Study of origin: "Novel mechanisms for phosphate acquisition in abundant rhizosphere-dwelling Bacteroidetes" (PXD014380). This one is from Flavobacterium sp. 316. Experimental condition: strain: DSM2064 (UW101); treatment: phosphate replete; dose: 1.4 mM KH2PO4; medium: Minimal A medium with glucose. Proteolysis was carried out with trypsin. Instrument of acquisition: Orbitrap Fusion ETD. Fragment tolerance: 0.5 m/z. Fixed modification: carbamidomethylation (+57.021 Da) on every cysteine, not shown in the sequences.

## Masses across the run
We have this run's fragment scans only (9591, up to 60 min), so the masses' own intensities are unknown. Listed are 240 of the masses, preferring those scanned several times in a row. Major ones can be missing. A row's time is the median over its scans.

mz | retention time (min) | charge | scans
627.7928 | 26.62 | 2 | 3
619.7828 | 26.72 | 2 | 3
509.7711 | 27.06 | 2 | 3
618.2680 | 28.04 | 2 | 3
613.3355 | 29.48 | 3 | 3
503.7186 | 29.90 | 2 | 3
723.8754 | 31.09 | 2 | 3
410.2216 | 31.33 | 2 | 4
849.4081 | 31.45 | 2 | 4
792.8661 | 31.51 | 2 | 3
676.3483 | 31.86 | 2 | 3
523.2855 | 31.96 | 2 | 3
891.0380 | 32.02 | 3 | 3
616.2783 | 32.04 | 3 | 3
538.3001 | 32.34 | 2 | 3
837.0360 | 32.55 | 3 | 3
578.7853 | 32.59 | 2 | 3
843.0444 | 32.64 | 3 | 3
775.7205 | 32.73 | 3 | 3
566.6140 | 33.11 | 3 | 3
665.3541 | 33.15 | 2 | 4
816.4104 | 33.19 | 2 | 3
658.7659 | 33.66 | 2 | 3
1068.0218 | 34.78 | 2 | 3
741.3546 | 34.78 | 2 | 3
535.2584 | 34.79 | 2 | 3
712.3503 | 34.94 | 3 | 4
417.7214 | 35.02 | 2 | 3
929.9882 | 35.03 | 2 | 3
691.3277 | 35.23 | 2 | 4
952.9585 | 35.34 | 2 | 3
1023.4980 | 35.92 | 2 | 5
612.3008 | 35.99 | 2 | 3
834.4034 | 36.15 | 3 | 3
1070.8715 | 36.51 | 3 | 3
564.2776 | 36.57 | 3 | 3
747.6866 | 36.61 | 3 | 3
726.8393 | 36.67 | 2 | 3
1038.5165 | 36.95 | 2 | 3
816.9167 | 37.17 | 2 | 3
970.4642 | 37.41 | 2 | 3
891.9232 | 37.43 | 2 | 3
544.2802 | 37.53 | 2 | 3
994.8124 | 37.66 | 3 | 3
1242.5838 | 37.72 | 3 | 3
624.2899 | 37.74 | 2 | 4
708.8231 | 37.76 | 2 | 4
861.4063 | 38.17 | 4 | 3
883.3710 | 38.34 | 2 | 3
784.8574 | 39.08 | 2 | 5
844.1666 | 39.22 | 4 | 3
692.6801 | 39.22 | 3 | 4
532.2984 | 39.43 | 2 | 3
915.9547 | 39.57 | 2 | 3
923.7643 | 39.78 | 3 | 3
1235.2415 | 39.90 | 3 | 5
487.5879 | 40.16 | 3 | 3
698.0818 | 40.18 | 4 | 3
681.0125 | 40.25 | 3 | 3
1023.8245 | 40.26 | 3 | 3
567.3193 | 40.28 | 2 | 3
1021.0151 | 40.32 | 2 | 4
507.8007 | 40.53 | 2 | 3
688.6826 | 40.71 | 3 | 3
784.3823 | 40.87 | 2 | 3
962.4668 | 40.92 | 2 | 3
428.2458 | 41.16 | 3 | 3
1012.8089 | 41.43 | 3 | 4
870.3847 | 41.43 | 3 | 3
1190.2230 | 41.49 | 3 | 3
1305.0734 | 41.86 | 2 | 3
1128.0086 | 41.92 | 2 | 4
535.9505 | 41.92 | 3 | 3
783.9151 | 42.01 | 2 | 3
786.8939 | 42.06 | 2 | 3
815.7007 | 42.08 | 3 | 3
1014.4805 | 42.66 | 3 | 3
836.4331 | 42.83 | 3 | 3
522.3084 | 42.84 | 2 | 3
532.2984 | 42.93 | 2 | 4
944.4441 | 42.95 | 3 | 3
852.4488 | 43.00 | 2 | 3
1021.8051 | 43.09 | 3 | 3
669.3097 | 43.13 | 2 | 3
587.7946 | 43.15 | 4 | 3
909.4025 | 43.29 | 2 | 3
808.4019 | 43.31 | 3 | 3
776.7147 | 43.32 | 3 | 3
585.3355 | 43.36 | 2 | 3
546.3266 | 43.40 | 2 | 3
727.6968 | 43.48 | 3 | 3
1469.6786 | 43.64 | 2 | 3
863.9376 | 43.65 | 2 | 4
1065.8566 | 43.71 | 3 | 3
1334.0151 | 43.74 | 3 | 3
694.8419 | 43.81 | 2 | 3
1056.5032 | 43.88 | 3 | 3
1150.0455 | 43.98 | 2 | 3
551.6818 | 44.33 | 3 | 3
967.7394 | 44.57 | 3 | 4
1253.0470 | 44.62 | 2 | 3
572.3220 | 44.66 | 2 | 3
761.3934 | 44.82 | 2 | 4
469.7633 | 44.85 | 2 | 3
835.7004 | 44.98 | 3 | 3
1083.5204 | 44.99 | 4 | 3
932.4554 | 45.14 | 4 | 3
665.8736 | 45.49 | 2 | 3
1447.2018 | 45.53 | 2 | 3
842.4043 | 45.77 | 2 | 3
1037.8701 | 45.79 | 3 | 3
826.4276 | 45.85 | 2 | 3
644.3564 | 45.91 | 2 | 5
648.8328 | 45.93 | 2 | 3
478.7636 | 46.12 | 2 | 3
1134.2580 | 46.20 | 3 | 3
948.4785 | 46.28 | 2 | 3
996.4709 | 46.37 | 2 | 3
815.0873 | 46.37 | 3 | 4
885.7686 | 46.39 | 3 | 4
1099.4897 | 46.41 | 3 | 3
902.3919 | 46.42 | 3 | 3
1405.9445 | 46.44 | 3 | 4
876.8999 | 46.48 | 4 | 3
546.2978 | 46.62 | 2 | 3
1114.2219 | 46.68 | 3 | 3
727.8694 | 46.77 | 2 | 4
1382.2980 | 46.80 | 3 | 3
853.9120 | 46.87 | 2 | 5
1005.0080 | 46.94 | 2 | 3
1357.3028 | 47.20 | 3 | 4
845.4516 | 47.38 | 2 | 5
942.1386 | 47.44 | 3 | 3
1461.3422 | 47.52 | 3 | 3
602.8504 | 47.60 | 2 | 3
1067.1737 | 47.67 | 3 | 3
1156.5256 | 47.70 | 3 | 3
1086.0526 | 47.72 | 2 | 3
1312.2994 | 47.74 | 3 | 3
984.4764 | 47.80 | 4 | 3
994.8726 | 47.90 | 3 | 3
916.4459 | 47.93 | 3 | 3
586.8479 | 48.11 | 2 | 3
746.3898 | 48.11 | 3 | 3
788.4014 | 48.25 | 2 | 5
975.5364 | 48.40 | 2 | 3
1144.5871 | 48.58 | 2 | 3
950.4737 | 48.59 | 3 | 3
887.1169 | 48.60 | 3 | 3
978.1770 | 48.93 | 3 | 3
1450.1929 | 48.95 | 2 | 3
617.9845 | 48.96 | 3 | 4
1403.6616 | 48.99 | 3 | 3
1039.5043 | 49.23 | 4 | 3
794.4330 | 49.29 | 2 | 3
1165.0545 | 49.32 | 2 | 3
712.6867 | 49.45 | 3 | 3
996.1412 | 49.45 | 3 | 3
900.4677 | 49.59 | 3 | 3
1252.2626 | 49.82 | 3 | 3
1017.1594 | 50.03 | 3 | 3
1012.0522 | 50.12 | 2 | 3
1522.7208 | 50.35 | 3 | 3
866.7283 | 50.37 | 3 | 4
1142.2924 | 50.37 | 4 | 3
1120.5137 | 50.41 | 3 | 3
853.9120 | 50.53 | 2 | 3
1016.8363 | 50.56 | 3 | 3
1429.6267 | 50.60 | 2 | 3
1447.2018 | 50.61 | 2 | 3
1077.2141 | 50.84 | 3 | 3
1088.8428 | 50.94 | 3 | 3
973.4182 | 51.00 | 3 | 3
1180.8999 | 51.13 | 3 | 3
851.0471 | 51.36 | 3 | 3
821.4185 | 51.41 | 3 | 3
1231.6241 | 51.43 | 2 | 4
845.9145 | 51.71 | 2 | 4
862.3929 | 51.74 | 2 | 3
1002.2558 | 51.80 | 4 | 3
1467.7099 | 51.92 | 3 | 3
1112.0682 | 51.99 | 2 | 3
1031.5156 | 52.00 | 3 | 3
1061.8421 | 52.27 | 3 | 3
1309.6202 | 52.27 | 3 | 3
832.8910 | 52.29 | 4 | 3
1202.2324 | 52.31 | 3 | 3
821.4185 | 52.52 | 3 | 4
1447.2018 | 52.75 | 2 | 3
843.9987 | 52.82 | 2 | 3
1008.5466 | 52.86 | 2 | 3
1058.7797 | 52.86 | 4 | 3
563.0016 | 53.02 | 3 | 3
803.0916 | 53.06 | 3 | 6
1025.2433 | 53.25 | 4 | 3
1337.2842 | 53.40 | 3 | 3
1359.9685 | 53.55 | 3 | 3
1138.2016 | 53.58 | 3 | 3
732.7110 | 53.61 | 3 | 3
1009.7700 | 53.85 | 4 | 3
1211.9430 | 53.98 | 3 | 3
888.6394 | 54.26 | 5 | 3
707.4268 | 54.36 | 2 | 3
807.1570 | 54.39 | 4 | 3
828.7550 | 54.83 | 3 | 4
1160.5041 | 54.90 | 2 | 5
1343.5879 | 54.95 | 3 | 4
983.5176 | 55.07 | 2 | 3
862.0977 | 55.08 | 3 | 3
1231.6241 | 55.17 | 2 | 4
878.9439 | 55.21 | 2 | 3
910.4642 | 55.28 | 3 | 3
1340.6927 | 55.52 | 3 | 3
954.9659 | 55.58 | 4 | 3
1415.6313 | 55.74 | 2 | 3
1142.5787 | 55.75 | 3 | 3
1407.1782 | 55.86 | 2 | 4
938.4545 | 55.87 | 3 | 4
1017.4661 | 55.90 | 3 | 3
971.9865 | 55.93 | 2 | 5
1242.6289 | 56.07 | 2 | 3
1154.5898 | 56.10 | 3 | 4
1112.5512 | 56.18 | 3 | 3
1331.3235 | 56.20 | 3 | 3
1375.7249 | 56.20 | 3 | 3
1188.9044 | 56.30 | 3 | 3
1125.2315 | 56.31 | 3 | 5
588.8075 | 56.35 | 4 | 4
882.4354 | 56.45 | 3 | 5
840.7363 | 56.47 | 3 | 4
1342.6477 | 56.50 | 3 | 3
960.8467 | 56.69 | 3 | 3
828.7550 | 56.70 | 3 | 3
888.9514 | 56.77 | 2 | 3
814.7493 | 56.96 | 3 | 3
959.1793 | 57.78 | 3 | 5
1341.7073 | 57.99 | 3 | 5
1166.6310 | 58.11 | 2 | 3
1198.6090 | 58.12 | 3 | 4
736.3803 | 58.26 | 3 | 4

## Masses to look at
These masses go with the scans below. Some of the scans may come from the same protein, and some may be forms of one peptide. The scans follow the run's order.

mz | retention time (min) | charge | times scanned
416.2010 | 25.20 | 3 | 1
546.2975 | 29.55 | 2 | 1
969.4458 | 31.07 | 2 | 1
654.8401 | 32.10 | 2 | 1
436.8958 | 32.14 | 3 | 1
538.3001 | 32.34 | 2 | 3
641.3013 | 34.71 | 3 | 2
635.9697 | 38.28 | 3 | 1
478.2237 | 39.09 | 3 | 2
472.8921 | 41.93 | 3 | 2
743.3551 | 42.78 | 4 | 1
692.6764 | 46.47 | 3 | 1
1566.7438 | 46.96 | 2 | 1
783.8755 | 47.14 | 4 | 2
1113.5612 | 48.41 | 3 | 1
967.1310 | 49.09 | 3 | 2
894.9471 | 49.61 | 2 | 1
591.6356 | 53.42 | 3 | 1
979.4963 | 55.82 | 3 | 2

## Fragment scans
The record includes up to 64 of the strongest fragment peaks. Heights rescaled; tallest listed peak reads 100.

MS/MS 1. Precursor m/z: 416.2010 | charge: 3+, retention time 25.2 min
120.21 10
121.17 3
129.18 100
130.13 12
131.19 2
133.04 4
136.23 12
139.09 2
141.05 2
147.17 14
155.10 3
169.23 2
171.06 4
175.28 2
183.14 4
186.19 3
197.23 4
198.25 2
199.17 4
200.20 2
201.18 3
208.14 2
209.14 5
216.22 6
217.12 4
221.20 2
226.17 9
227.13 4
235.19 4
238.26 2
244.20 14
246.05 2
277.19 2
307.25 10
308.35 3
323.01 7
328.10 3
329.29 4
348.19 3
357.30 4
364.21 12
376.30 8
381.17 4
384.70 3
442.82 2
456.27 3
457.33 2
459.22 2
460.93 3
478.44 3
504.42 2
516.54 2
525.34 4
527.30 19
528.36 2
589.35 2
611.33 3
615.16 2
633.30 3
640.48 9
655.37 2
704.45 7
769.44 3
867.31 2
Peaks accounted for: 147.17 is y1 +K; 307.25 is y2 +C; 364.21 is y3 +G; 527.30 is y4 +Y; 655.37 is y5 +K; 769.44 is y6 +N; 216.22 is b2 +SK; 478.44 is b4 +FD; 129.18 is y1-H2O; 199.17 is b2-NH3; 120.21 is imm F; 136.23 is imm Y; 528.36 is y4+i
Potential peptides:
  SKFDNKYGCK - 0.99

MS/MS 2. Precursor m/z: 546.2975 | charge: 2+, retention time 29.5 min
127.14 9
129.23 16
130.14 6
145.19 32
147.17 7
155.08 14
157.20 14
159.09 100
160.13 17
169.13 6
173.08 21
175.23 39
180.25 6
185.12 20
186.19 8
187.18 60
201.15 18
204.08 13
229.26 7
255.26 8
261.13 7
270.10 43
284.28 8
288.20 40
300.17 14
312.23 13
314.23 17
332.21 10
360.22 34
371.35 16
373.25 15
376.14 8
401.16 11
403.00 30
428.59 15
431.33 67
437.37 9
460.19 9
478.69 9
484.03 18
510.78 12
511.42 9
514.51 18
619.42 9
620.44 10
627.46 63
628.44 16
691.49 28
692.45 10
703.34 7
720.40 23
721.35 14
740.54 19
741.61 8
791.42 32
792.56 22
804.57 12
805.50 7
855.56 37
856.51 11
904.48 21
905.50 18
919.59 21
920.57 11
Peaks accounted for: 175.23 is y1 +R; 360.22 is y3 +GK; 431.33 is y4 +A; 691.49 is y6 +M(ox)L; 804.57 is y7 +L; 403.00 is y7²⁺; 919.59 is y8 +D; 173.08 is b2 +AT; 288.20 is b3 +D; 401.16 is b4 +L; 157.20 is y1-H2O; 155.08 is b2-H2O; 270.10 is b3-H2O; 145.19 is a2; 373.25 is a4; 692.45 is y6+i; 805.50 is y7+i; 920.57 is y8+i
Potential peptides:
  ATDLM(ox)LAGKR - 0.99

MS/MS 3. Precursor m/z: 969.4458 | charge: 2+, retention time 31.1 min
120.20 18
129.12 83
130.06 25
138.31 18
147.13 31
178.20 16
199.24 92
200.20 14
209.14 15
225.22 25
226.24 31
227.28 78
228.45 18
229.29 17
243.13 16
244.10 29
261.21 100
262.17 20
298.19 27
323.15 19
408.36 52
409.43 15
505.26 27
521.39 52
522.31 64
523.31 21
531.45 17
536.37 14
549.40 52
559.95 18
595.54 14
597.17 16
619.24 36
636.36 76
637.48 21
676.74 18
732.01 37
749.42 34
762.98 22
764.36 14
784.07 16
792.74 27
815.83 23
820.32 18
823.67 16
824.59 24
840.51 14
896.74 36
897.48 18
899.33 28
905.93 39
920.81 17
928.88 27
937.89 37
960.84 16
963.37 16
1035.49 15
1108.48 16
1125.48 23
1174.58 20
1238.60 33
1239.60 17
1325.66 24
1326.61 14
Peaks accounted for: 147.13 is y1 +K; 261.21 is y2 +N; 408.36 is y3 +F; 522.31 is y4 +N; 749.42 is y6 +IN; 227.28 is b2 +II; 298.19 is b3 +A; 549.40 is b5 +NH; 840.51 is b8 +SGM(ox); 129.12 is y1-H2O; 243.13 is y2-H2O; 244.10 is y2-NH3; 505.26 is y4-NH3; 209.14 is b2-H2O; 531.45 is b5-H2O; 199.24 is a2; 521.39 is a5; 636.36 is y5 or b6; 120.20 is imm F; 409.43 is y3+i; 523.31 is y4+i
Potential peptides:
  IIANHSGM(ox)SM(ox)DINNFNK - 0.99

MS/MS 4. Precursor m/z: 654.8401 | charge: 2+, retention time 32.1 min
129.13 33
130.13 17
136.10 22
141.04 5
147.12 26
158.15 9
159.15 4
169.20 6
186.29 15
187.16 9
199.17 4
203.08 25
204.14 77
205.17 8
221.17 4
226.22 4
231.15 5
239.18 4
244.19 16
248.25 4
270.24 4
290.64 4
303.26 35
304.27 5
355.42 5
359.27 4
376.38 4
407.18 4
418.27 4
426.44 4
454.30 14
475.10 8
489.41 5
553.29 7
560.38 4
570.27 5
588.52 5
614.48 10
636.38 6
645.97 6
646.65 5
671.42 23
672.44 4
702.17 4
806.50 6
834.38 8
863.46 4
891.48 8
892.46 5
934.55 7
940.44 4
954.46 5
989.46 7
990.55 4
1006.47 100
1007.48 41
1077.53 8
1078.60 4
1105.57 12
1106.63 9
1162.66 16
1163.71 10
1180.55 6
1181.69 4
Peaks accounted for: 147.12 is y1 +K; 204.14 is y2 +G; 303.26 is y3 +V; 418.27 is y4 +D; 475.10 is y5 +G; 954.46 is y9; 454.30 is b4; 614.48 is b5 +C; 671.42 is b6 +G; 834.38 is b7 +Y; 891.48 is b8 +G; 1006.47 is b9 +D; 1105.57 is b10 +V; 1162.66 is b11 +G; 239.18 is b2-NH3; 989.46 is b9-NH3; 129.13 is a1; 426.44 is a4; 806.50 is a7; 863.46 is a8; 1077.53 is a10; 645.97 is parent-H2O²⁺; 136.10 is imm Y; 672.44 is b6+i; 892.46 is b8+i; 990.55 is b9-NH3+i; 1007.48 is b9+i; 1106.63 is b10+i; 1163.71 is b11+i
Potential peptides:
  RVVVCGYGDVGK - 0.99

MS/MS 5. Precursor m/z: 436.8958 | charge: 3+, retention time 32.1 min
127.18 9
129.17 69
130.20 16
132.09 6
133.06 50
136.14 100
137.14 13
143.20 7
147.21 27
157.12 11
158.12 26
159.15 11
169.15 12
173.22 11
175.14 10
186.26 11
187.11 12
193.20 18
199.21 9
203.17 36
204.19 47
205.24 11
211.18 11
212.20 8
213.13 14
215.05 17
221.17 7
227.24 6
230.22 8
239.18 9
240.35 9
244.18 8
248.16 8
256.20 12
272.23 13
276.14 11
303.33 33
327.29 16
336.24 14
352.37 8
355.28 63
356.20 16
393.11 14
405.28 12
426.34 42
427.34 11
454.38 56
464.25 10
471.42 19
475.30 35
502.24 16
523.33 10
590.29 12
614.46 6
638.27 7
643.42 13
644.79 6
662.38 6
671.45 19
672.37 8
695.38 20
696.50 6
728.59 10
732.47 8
Same neutral mass as scan 4, at another charge and at about the same time. Shared peaks include scan 4's b4, b5, b6, y1, y2, y3 and y5.
Peaks accounted for: 147.21 is y1 +K; 204.19 is y2 +G; 303.33 is y3 +V; 475.30 is y5 +GD; 638.27 is y6 +Y; 695.38 is y7 +G; 256.20 is b2 +RV; 355.28 is b3 +V; 454.38 is b4 +V; 614.46 is b5 +C; 671.45 is b6 +G; 336.24 is b6²⁺; 239.18 is b2-NH3; 426.34 is a4; 129.17 is a1 or y1-H2O; 327.29 is a3 or b6-H2O²⁺; 136.14 is imm Y; 356.20 is b3+i; 672.37 is b6+i; 696.50 is y7+i
Potential peptides:
  RVVVCGYGDVGK - 0.99

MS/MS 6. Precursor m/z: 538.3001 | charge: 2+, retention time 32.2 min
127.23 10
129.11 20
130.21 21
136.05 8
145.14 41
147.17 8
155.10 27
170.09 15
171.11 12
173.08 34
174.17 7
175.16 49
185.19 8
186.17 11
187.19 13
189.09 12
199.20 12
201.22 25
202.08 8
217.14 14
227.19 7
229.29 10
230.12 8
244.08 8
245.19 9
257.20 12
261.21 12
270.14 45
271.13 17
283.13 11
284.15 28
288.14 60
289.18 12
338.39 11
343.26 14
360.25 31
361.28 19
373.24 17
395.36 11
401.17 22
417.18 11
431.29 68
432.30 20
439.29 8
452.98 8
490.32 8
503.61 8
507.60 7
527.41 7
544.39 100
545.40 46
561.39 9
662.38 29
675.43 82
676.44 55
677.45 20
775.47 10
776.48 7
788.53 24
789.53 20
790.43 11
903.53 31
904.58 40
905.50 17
Compared with scan 2, the neutral mass is about 15.99 Da lighter. The peaks in common include scan 2's b2, b3, b4, y1, y3 and y4. Shifted by that mass: that scan's y6 to 675.43, y7 to 788.53, y8 to 903.53.
Peaks accounted for: 175.16 is y1 +R; 360.25 is y3 +GK; 431.29 is y4 +A; 544.39 is y5 +L; 675.43 is y6 +M; 338.39 is y6²⁺; 788.53 is y7 +L; 903.53 is y8 +D; 173.08 is b2 +AT; 288.14 is b3 +D; 401.17 is b4 +L; 343.26 is y3-NH3; 527.41 is y5-NH3; 155.10 is b2-H2O; 270.14 is b3-H2O; 145.14 is a2; 373.24 is a4; 432.30 is y4+i; 545.40 is y5+i
Potential peptides:
  ATDLMLAGKR - 0.99

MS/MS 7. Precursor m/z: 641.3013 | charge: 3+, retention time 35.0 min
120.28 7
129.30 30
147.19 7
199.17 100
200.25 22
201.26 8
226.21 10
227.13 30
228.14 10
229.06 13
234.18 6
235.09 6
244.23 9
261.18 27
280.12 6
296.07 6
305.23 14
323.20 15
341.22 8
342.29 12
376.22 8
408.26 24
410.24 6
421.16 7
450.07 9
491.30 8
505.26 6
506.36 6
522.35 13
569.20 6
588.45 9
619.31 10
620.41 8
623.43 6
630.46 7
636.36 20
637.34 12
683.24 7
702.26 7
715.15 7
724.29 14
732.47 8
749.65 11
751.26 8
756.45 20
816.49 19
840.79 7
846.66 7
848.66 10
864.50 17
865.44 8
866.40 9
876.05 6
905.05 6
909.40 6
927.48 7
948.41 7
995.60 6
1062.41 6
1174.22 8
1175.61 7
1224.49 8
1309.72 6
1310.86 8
Compared with scan 3, this peptide measures about 15.99 Da lighter. Recurring here: scan 3's b2, y1, y2, y3 and y4.
Peaks accounted for: 147.19 is y1 +K; 261.18 is y2 +N; 408.26 is y3 +F; 522.35 is y4 +N; 864.50 is y7 +DIN; 995.60 is y8 +M; 848.66 is y15²⁺; 905.05 is y16²⁺ +I; 227.13 is b2 +II; 927.48 is b9; 244.23 is y2-NH3; 505.26 is y4-NH3; 732.47 is y6-NH3; 909.40 is b9-H2O; 199.17 is a2; 619.31 is y5-NH3 or b6-NH3; 636.36 is y5 or b6; 865.44 is y7+i
Potential peptides:
  IIANHSGM(ox)SMDINNFNK - 0.98

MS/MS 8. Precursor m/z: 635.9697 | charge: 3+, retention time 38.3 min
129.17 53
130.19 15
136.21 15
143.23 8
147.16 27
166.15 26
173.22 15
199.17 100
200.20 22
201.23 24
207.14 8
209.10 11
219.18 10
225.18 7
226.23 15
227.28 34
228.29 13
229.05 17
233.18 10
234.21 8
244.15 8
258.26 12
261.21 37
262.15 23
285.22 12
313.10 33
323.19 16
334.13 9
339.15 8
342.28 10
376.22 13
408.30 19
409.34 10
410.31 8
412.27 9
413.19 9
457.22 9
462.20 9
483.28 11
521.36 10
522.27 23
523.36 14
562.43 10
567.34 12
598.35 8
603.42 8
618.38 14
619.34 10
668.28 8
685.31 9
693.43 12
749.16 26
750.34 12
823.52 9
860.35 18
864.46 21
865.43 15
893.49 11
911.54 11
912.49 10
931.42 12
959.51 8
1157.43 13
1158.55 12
Relative to scan 7, the neutral mass is about 15.99 Da lighter. The peaks in common include that scan's b2, y1, y2, y3, y4 and y7. Shifted by that mass: that scan's b9 to 911.54.
Peaks accounted for: 147.16 is y1 +K; 261.21 is y2 +N; 408.30 is y3 +F; 522.27 is y4 +N; 864.46 is y7 +DIN; 227.28 is b2 +II; 412.27 is b4 +AN; 693.43 is b7 +HSG; 911.54 is b9 +MS; 823.52 is b15²⁺; 129.17 is y1-H2O; 244.15 is y2-NH3; 893.49 is b9-H2O; 199.17 is a2; 521.36 is a5; 598.35 is y10-H2O²⁺ or y16³⁺; 618.38 is b6-H2O or y5-H2O
Potential peptides:
  IIANHSGMSMDINNFNK - 0.99

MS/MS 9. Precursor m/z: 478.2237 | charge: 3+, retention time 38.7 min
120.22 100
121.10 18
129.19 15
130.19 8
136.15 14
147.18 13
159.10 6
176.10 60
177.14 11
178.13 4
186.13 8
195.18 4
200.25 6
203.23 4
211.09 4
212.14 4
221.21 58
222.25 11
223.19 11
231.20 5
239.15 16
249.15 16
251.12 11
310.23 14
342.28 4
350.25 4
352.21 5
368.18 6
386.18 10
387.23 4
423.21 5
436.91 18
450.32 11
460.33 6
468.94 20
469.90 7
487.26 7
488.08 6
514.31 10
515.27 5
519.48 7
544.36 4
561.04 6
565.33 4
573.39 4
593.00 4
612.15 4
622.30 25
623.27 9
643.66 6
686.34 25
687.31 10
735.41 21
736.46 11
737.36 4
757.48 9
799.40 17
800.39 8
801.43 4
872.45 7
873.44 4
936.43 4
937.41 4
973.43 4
Peaks accounted for: 147.18 is y1 +K; 310.23 is y2 +Y; 514.31 is y4 +GM(ox); 686.34 is y6 +GD; 799.40 is y7 +L; 936.43 is y8 +H; 468.94 is y8²⁺; 519.48 is y9²⁺ +T; 593.00 is y10²⁺ +F; 249.15 is b2 +FT; 129.19 is y1-H2O; 231.20 is b2-H2O; 221.21 is a2; 368.18 is a3; 120.22 is imm F; 136.15 is imm Y; 687.31 is y6+i; 800.39 is y7+i
Potential peptides:
  FTFTHLGDGM(ox)YK - 0.99

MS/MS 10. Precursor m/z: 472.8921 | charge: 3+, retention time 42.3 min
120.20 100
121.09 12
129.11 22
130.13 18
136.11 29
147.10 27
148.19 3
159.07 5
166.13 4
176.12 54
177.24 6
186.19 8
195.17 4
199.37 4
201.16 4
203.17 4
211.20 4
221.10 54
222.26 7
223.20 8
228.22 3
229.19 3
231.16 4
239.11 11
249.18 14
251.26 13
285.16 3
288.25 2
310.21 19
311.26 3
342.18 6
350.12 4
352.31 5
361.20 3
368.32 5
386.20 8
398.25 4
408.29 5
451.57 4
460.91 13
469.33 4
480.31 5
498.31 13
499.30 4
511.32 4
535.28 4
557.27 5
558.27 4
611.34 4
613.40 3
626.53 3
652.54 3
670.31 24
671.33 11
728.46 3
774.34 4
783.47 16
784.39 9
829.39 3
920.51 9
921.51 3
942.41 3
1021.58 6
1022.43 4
Relative to scan 9, the neutral mass is about 15.99 Da lighter. The peaks in common include scan 9's b2, y1 and y2. Moved by the same mass, divided by the ion's charge: scan 9's y4 to 498.31, y6 to 670.31, y7 to 783.47, y8 to 920.51, y8²⁺ to 460.91.
Peaks accounted for: 147.10 is y1 +K; 310.21 is y2 +Y; 498.31 is y4 +GM; 613.40 is y5 +D; 670.31 is y6 +G; 783.47 is y7 +L; 920.51 is y8 +H; 460.91 is y8²⁺; 1021.58 is y9 +T; 511.32 is y9²⁺; 249.18 is b2 +FT; 129.11 is y1-H2O; 231.16 is b2-H2O; 221.10 is a2; 368.32 is a3; 469.33 is a4; 120.20 is imm F; 136.11 is imm Y; 499.30 is y4+i; 671.33 is y6+i; 784.39 is y7+i; 921.51 is y8+i; 1022.43 is y9+i
Potential peptides:
  FTFTHLGDGMYK - 0.99

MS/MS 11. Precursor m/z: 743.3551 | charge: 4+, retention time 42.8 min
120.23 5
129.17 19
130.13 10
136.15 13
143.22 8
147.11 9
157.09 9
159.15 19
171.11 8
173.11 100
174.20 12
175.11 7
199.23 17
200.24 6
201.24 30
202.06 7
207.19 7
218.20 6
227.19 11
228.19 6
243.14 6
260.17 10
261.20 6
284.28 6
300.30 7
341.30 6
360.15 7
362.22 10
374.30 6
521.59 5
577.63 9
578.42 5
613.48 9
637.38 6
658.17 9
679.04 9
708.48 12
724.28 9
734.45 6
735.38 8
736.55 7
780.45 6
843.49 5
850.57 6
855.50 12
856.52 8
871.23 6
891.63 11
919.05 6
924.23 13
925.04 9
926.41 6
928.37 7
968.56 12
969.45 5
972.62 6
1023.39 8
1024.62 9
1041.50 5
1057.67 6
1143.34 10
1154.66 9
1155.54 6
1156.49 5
Peaks accounted for: 147.11 is y1 +K; 362.22 is y4 +GAS; 855.50 is y8; 968.56 is y9 +L; 1154.66 is y10 +W; 679.04 is y12²⁺ +MA; 924.23 is y24³⁺; 201.24 is b2 +TV; 300.30 is b3 +V; 129.17 is y1-H2O; 173.11 is a2; 613.48 is y6 or y11²⁺; 120.23 is imm F; 159.15 is imm W; 856.52 is y8+i; 969.45 is y9+i; 1155.54 is y10+i
Potential peptides:
  TVVCNIGHFDNEIDMAWLNKNHGASK - 0.90

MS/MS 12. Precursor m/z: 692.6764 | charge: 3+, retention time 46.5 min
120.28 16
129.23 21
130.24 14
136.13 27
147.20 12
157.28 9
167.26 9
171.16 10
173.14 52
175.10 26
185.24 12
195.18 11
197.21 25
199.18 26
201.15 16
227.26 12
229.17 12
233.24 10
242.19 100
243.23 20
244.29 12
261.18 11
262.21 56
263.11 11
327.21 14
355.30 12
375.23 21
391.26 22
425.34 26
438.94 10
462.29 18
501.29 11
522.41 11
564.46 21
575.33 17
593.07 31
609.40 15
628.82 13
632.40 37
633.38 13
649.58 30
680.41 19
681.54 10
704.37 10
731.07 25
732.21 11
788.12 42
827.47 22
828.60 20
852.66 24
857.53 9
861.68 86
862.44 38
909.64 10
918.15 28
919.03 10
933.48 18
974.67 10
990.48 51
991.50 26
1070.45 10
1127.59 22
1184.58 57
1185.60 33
Peaks accounted for: 175.10 is y1 +R; 391.26 is y3 +SE; 462.29 is y4 +A; 575.33 is y5 +L; 632.40 is y6 +G; 438.94 is y8²⁺ +ED; 933.48 is y9 +G; 990.48 is y10 +G; 1127.59 is y11 +H; 564.46 is y11²⁺; 1184.58 is y12 +G; 593.07 is y12²⁺; 649.58 is y13²⁺ +L; 731.07 is y14²⁺ +Y; 788.12 is y15²⁺ +N; 861.68 is y16²⁺ +F; 918.15 is y17²⁺ +I; 974.67 is y18²⁺ +L; 129.23 is b2 +GA; 242.19 is b3 +L; 355.30 is b4 +I; 120.28 is imm F; 136.13 is imm Y; 633.38 is y6+i; 991.50 is y10+i; 1185.60 is y12+i
Potential peptides:
  GALIFNYLGHGGEDGLASER - 0.99

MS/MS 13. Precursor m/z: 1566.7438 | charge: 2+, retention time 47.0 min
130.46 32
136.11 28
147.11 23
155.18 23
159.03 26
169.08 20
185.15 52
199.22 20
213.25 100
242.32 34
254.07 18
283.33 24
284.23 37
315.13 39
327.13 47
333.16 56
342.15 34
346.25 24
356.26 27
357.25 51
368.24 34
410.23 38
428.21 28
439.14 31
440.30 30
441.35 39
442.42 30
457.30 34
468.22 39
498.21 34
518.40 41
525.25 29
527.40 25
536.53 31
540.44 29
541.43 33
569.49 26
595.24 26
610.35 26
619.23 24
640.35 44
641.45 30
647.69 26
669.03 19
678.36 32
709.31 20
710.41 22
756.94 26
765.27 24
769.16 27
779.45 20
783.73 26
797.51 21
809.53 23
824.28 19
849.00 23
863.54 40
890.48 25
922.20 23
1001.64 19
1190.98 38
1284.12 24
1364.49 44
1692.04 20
Peaks accounted for: 147.11 is y1 +K; 333.16 is y2 +W; 518.40 is y4 +GQ; 678.36 is y5 +C; 779.45 is y6 +T; 1364.49 is y11; 213.25 is b2 +IV; 342.15 is b3 +E; 441.35 is b4 +V; 569.49 is b6 +AG; 640.35 is b7 +A; 315.13 is y2-H2O; 890.48 is y7-NH3; 709.31 is b8-H2O; 185.15 is a2; 541.43 is a6; 159.03 is imm W
Potential peptides:
  IVEVAGASTASGAIVQQWDNNNQTCGQWK - 0.90

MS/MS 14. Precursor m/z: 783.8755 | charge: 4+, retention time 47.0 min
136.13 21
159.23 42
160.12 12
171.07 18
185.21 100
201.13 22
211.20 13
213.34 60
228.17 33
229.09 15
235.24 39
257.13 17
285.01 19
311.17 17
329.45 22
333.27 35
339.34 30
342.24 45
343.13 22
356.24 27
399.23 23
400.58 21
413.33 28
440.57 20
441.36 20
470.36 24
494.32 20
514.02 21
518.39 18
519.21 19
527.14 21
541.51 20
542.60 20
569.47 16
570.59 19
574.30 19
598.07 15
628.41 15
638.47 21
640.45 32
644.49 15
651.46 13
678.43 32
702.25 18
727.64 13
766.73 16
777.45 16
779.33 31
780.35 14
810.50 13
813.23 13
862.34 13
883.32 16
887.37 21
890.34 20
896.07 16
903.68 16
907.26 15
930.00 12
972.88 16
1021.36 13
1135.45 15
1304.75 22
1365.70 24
Same neutral mass as scan 13, at another charge and at about the same time. The peaks in common include scan 13's b3, b4, b6, b7, y2, y4, y5 and y6.
Peaks accounted for: 333.27 is y2 +WK; 518.39 is y4 +GQ; 678.43 is y5 +C; 779.33 is y6 +T; 1135.45 is y9 +NNQ; 213.34 is b2 +IV; 342.24 is b3 +E; 441.36 is b4 +V; 569.47 is b6 +AG; 640.45 is b7 +A; 494.32 is b5-H2O; 810.50 is b9-H2O; 185.21 is a2; 413.33 is a4; 159.23 is imm W; 780.35 is y6+i
Potential peptides:
  IVEVAGASTASGAIVQQWDNNNQTCGQWK - 0.99

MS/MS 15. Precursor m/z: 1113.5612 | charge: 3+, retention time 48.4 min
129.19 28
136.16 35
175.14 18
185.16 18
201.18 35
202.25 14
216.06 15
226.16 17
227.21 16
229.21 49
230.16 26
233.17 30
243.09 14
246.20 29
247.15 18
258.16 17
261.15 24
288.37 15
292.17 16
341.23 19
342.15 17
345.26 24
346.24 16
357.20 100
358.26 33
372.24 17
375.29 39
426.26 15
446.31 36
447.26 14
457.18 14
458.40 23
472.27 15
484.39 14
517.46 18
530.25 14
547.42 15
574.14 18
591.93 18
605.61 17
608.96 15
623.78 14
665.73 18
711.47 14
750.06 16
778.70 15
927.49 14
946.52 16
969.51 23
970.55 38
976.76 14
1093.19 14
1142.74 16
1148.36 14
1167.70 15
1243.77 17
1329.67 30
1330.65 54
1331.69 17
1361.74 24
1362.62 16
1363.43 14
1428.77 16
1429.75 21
Peaks accounted for: 175.14 is y1 +R; 246.20 is y2 +A; 345.26 is y3 +V; 458.40 is y4 +I; 375.29 is y6²⁺ +YK; 969.51 is y8 +GY; 1329.67 is y12; 1428.77 is y13 +V; 1361.74 is y24²⁺; 229.21 is b2 +VE; 357.20 is b3 +Q; 1167.70 is b10; 201.18 is a2; 136.16 is imm Y; 358.26 is b3+i
Potential peptides:
  VEQYPYNATTNQQFILVSTGDGYYKIVAR - 0.90

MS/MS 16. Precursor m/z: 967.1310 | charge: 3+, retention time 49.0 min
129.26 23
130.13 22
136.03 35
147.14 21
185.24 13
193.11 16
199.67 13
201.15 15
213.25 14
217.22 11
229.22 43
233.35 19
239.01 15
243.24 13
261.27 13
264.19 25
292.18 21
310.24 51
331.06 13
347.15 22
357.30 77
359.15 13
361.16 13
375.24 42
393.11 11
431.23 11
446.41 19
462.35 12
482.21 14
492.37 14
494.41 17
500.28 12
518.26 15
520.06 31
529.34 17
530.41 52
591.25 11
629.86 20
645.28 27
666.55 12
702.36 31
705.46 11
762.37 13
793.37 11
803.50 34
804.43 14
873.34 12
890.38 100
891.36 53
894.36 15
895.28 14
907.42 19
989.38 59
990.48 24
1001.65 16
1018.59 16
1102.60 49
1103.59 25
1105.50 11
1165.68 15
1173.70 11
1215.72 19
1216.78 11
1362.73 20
Against scan 15, this peptide measures about 439.29 Da lighter. The peaks in common include that scan's b2 and b3. Shifted by that mass: scan 15's y8 to 530.41 (y4 here), y12 to 890.38 (y8 here), y13 to 989.38 (y9 here).
Peaks accounted for: 147.14 is y1 +K; 310.24 is y2 +Y; 530.41 is y4 +GY; 645.28 is y5 +D; 702.36 is y6 +G; 803.50 is y7 +T; 890.38 is y8 +S; 989.38 is y9 +V; 1102.60 is y10 +L; 1215.72 is y11 +I; 1362.73 is y12 +F; 229.22 is b2 +VE; 357.30 is b3 +Q; 520.06 is b4 +Y; 894.36 is b7 +PYN; 705.46 is b12²⁺; 292.18 is y2-H2O; 873.34 is y8-NH3; 762.37 is b6-H2O; 201.15 is a2; 136.03 is imm Y; 804.43 is y7+i; 891.36 is y8+i; 990.48 is y9+i; 1103.59 is y10+i; 1216.78 is y11+i
Potential peptides:
  VEQYPYNATTNQQFILVSTGDGYYK - 0.99

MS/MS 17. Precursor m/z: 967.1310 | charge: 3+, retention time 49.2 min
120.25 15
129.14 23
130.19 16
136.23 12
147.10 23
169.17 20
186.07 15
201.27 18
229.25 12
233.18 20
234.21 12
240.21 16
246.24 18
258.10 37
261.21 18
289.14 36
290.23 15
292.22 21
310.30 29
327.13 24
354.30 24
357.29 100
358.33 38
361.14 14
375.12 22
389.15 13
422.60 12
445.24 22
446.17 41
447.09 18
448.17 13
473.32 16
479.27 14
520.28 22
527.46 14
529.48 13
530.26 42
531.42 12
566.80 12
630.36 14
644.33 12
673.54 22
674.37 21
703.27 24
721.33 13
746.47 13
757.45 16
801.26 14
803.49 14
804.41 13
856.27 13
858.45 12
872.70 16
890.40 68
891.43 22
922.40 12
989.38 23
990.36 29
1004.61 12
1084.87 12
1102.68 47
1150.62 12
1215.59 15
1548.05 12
The same precursor as scan 16 and at about the same time. Recurring here: scan 16's y1, y2, y4, y7, y8, y9, y10 and y11.
Peaks accounted for: 147.10 is y1 +K; 310.30 is y2 +Y; 473.32 is y3 +Y; 530.26 is y4 +G; 803.49 is y7 +TGD; 890.40 is y8 +S; 446.17 is y8²⁺; 989.38 is y9 +V; 1102.68 is y10 +L; 1215.59 is y11 +I; 229.25 is b2 +VE; 357.29 is b3 +Q; 520.28 is b4 +Y; 129.14 is y1-H2O; 292.22 is y2-H2O; 1150.62 is b10-NH3; 201.27 is a2; 120.25 is imm F; 136.23 is imm Y; 531.42 is y4+i; 891.43 is y8+i
Potential peptides:
  VEQYPYNATTNQQFILVSTGDGYYK - 0.99

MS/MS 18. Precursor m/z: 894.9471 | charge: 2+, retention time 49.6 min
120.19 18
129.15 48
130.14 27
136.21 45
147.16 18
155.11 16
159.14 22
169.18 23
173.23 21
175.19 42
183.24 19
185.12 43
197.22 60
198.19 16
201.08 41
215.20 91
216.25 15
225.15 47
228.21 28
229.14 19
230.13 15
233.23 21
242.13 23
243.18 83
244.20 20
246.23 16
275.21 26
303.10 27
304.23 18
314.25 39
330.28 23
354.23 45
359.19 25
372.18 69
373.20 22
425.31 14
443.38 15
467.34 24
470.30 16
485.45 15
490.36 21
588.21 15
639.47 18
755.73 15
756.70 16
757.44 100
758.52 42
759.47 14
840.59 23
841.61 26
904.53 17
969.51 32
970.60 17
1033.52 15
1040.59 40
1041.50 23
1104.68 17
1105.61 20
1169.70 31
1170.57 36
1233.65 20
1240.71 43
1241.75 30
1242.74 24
Peaks accounted for: 175.19 is y1 +R; 359.19 is y3 +AL; 490.36 is y4 +M; 757.44 is y7 +PGL; 904.53 is y8 +M(ox); 1033.52 is y9 +E; 1104.68 is y10 +A; 1233.65 is y11 +E; 243.18 is b2 +EI; 372.18 is b3 +E; 485.45 is b4 +L; 225.15 is b2-H2O; 354.23 is b3-H2O; 467.34 is b4-H2O; 215.20 is a2; 373.20 is b3+i; 758.52 is y7+i
Potential peptides:
  EIELAEAEM(ox)PGLMALR - 0.99

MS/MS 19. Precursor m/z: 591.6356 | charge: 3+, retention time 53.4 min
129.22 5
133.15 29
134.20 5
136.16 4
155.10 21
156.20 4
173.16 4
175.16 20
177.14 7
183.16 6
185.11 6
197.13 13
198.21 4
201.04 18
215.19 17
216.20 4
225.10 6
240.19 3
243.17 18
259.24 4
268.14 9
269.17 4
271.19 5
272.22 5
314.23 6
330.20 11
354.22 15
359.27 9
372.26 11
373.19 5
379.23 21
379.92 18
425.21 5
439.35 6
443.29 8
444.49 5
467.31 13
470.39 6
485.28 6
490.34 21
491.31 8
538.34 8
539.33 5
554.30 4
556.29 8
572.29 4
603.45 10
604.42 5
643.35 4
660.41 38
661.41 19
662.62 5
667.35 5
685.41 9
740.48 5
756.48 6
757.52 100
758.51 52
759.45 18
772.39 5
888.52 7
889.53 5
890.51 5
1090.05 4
Against scan 18, this peptide measures about 15.99 Da lighter. Shared peaks include scan 18's b2, b3, b4, y1, y3, y4 and y7. Moved by the same mass: that scan's y8 to 888.52.
Peaks accounted for: 175.16 is y1 +R; 359.27 is y3 +AL; 490.34 is y4 +M; 603.45 is y5 +L; 660.41 is y6 +G; 757.52 is y7 +P; 888.52 is y8 +M; 243.17 is b2 +EI; 372.26 is b3 +E; 485.28 is b4 +L; 556.29 is b5 +A; 685.41 is b6 +E; 756.48 is b7 +A; 443.29 is b8²⁺ +E; 271.19 is y2-NH3; 740.48 is y7-NH3; 225.10 is b2-H2O; 354.22 is b3-H2O; 467.31 is b4-H2O; 538.34 is b5-H2O; 667.35 is b6-H2O; 215.19 is a2; 491.31 is y4+i; 604.42 is y5+i; 661.41 is y6+i; 758.51 is y7+i; 889.53 is y8+i
Potential peptides:
  EIELAEAEMPGLMALR - 0.99

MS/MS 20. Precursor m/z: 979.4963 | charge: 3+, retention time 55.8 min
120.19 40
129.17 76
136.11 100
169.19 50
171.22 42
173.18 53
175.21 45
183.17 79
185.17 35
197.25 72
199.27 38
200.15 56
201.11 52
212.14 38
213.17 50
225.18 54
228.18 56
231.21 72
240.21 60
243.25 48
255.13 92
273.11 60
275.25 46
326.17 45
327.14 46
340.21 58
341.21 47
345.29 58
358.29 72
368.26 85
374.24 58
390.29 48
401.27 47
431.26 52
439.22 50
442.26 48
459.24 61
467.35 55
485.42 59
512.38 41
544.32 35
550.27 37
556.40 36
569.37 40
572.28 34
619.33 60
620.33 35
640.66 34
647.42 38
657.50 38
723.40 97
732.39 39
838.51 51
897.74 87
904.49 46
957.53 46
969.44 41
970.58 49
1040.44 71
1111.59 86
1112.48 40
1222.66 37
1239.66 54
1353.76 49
Peaks accounted for: 275.25 is y2 +KK; 374.24 is y3 +V; 723.40 is y6 +GYE; 838.51 is y7 +D; 969.44 is y8 +M; 1040.44 is y9 +A; 1111.59 is y10 +A; 1239.66 is y11 +Q; 897.74 is y16²⁺; 273.11 is b4; 1353.76 is b14; 255.13 is b4-H2O; 368.26 is b5-H2O; 129.17 is b2 or y1-H2O; 136.11 is imm Y; 1112.48 is y10+i
Potential peptides:
  GAGSIVTVTEIDPICALQAAMDGYEVKK - 0.90

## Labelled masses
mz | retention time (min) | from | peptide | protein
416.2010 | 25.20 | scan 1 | SKFDNKYGCK | ahcY
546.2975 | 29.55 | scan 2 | ATDLM(ox)LAGKR | ahcY
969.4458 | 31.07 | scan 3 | IIANHSGM(ox)SM(ox)DINNFNK | Por secretion system C-terminal sorting domain-containing protein (A0ABY0M1U6)
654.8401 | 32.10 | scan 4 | RVVVCGYGDVGK | ahcY
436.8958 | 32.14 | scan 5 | RVVVCGYGDVGK | ahcY
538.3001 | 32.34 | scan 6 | ATDLMLAGKR | ahcY
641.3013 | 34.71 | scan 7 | IIANHSGM(ox)SMDINNFNK | Por secretion system C-terminal sorting domain-containing protein (A0ABY0M1U6)
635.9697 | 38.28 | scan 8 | IIANHSGMSMDINNFNK | Por secretion system C-terminal sorting domain-containing protein (A0ABY0M1U6)
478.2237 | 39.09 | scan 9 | FTFTHLGDGM(ox)YK | Por secretion system C-terminal sorting domain-containing protein (A0ABY0M1U6)
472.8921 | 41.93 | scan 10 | FTFTHLGDGMYK | Por secretion system C-terminal sorting domain-containing protein (A0ABY0M1U6)
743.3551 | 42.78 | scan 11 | TVVCNIGHFDNEIDMAWLNKNHGASK | a variant or close relative of ahcY
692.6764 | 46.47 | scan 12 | GALIFNYLGHGGEDGLASER | Peptidase C25 (A0A444W3C6)
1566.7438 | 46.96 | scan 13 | IVEVAGASTASGAIVQQWDNNNQTCGQWK | Por secretion system C-terminal sorting domain-containing protein (A0ABY0M1U6)
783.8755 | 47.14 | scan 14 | IVEVAGASTASGAIVQQWDNNNQTCGQWK | Por secretion system C-terminal sorting domain-containing protein (A0ABY0M1U6)
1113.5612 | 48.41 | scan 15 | VEQYPYNATTNQQFILVSTGDGYYKIVAR | Por secretion system C-terminal sorting domain-containing protein (A0ABY0M1U6)
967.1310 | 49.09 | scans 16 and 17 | VEQYPYNATTNQQFILVSTGDGYYK | Por secretion system C-terminal sorting domain-containing protein (A0ABY0M1U6)
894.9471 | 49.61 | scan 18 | EIELAEAEM(ox)PGLMALR | ahcY
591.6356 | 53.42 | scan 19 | EIELAEAEMPGLMALR | ahcY
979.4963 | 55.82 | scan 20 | GAGSIVTVTEIDPICALQAAMDGYEVKK | ahcY

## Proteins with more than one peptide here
- Scans 1, 2, 4, 5, 6, 11, 18, 19 and 20: 6 peptides of Adenosylhomocysteinase (ahcY, A0ABY0L747, Flavobacterium anhuiense) or of its close relatives.
- Scans 3, 7, 8, 9, 10, 13, 14, 15, 16 and 17: 5 peptides of Por secretion system C-terminal sorting domain-containing protein (SAMN02927916_4105, A0ABY0M1U6, Flavobacterium anhuiense). These scans cover residues 561-589, 595-623 and 628-656 of its 882 residues.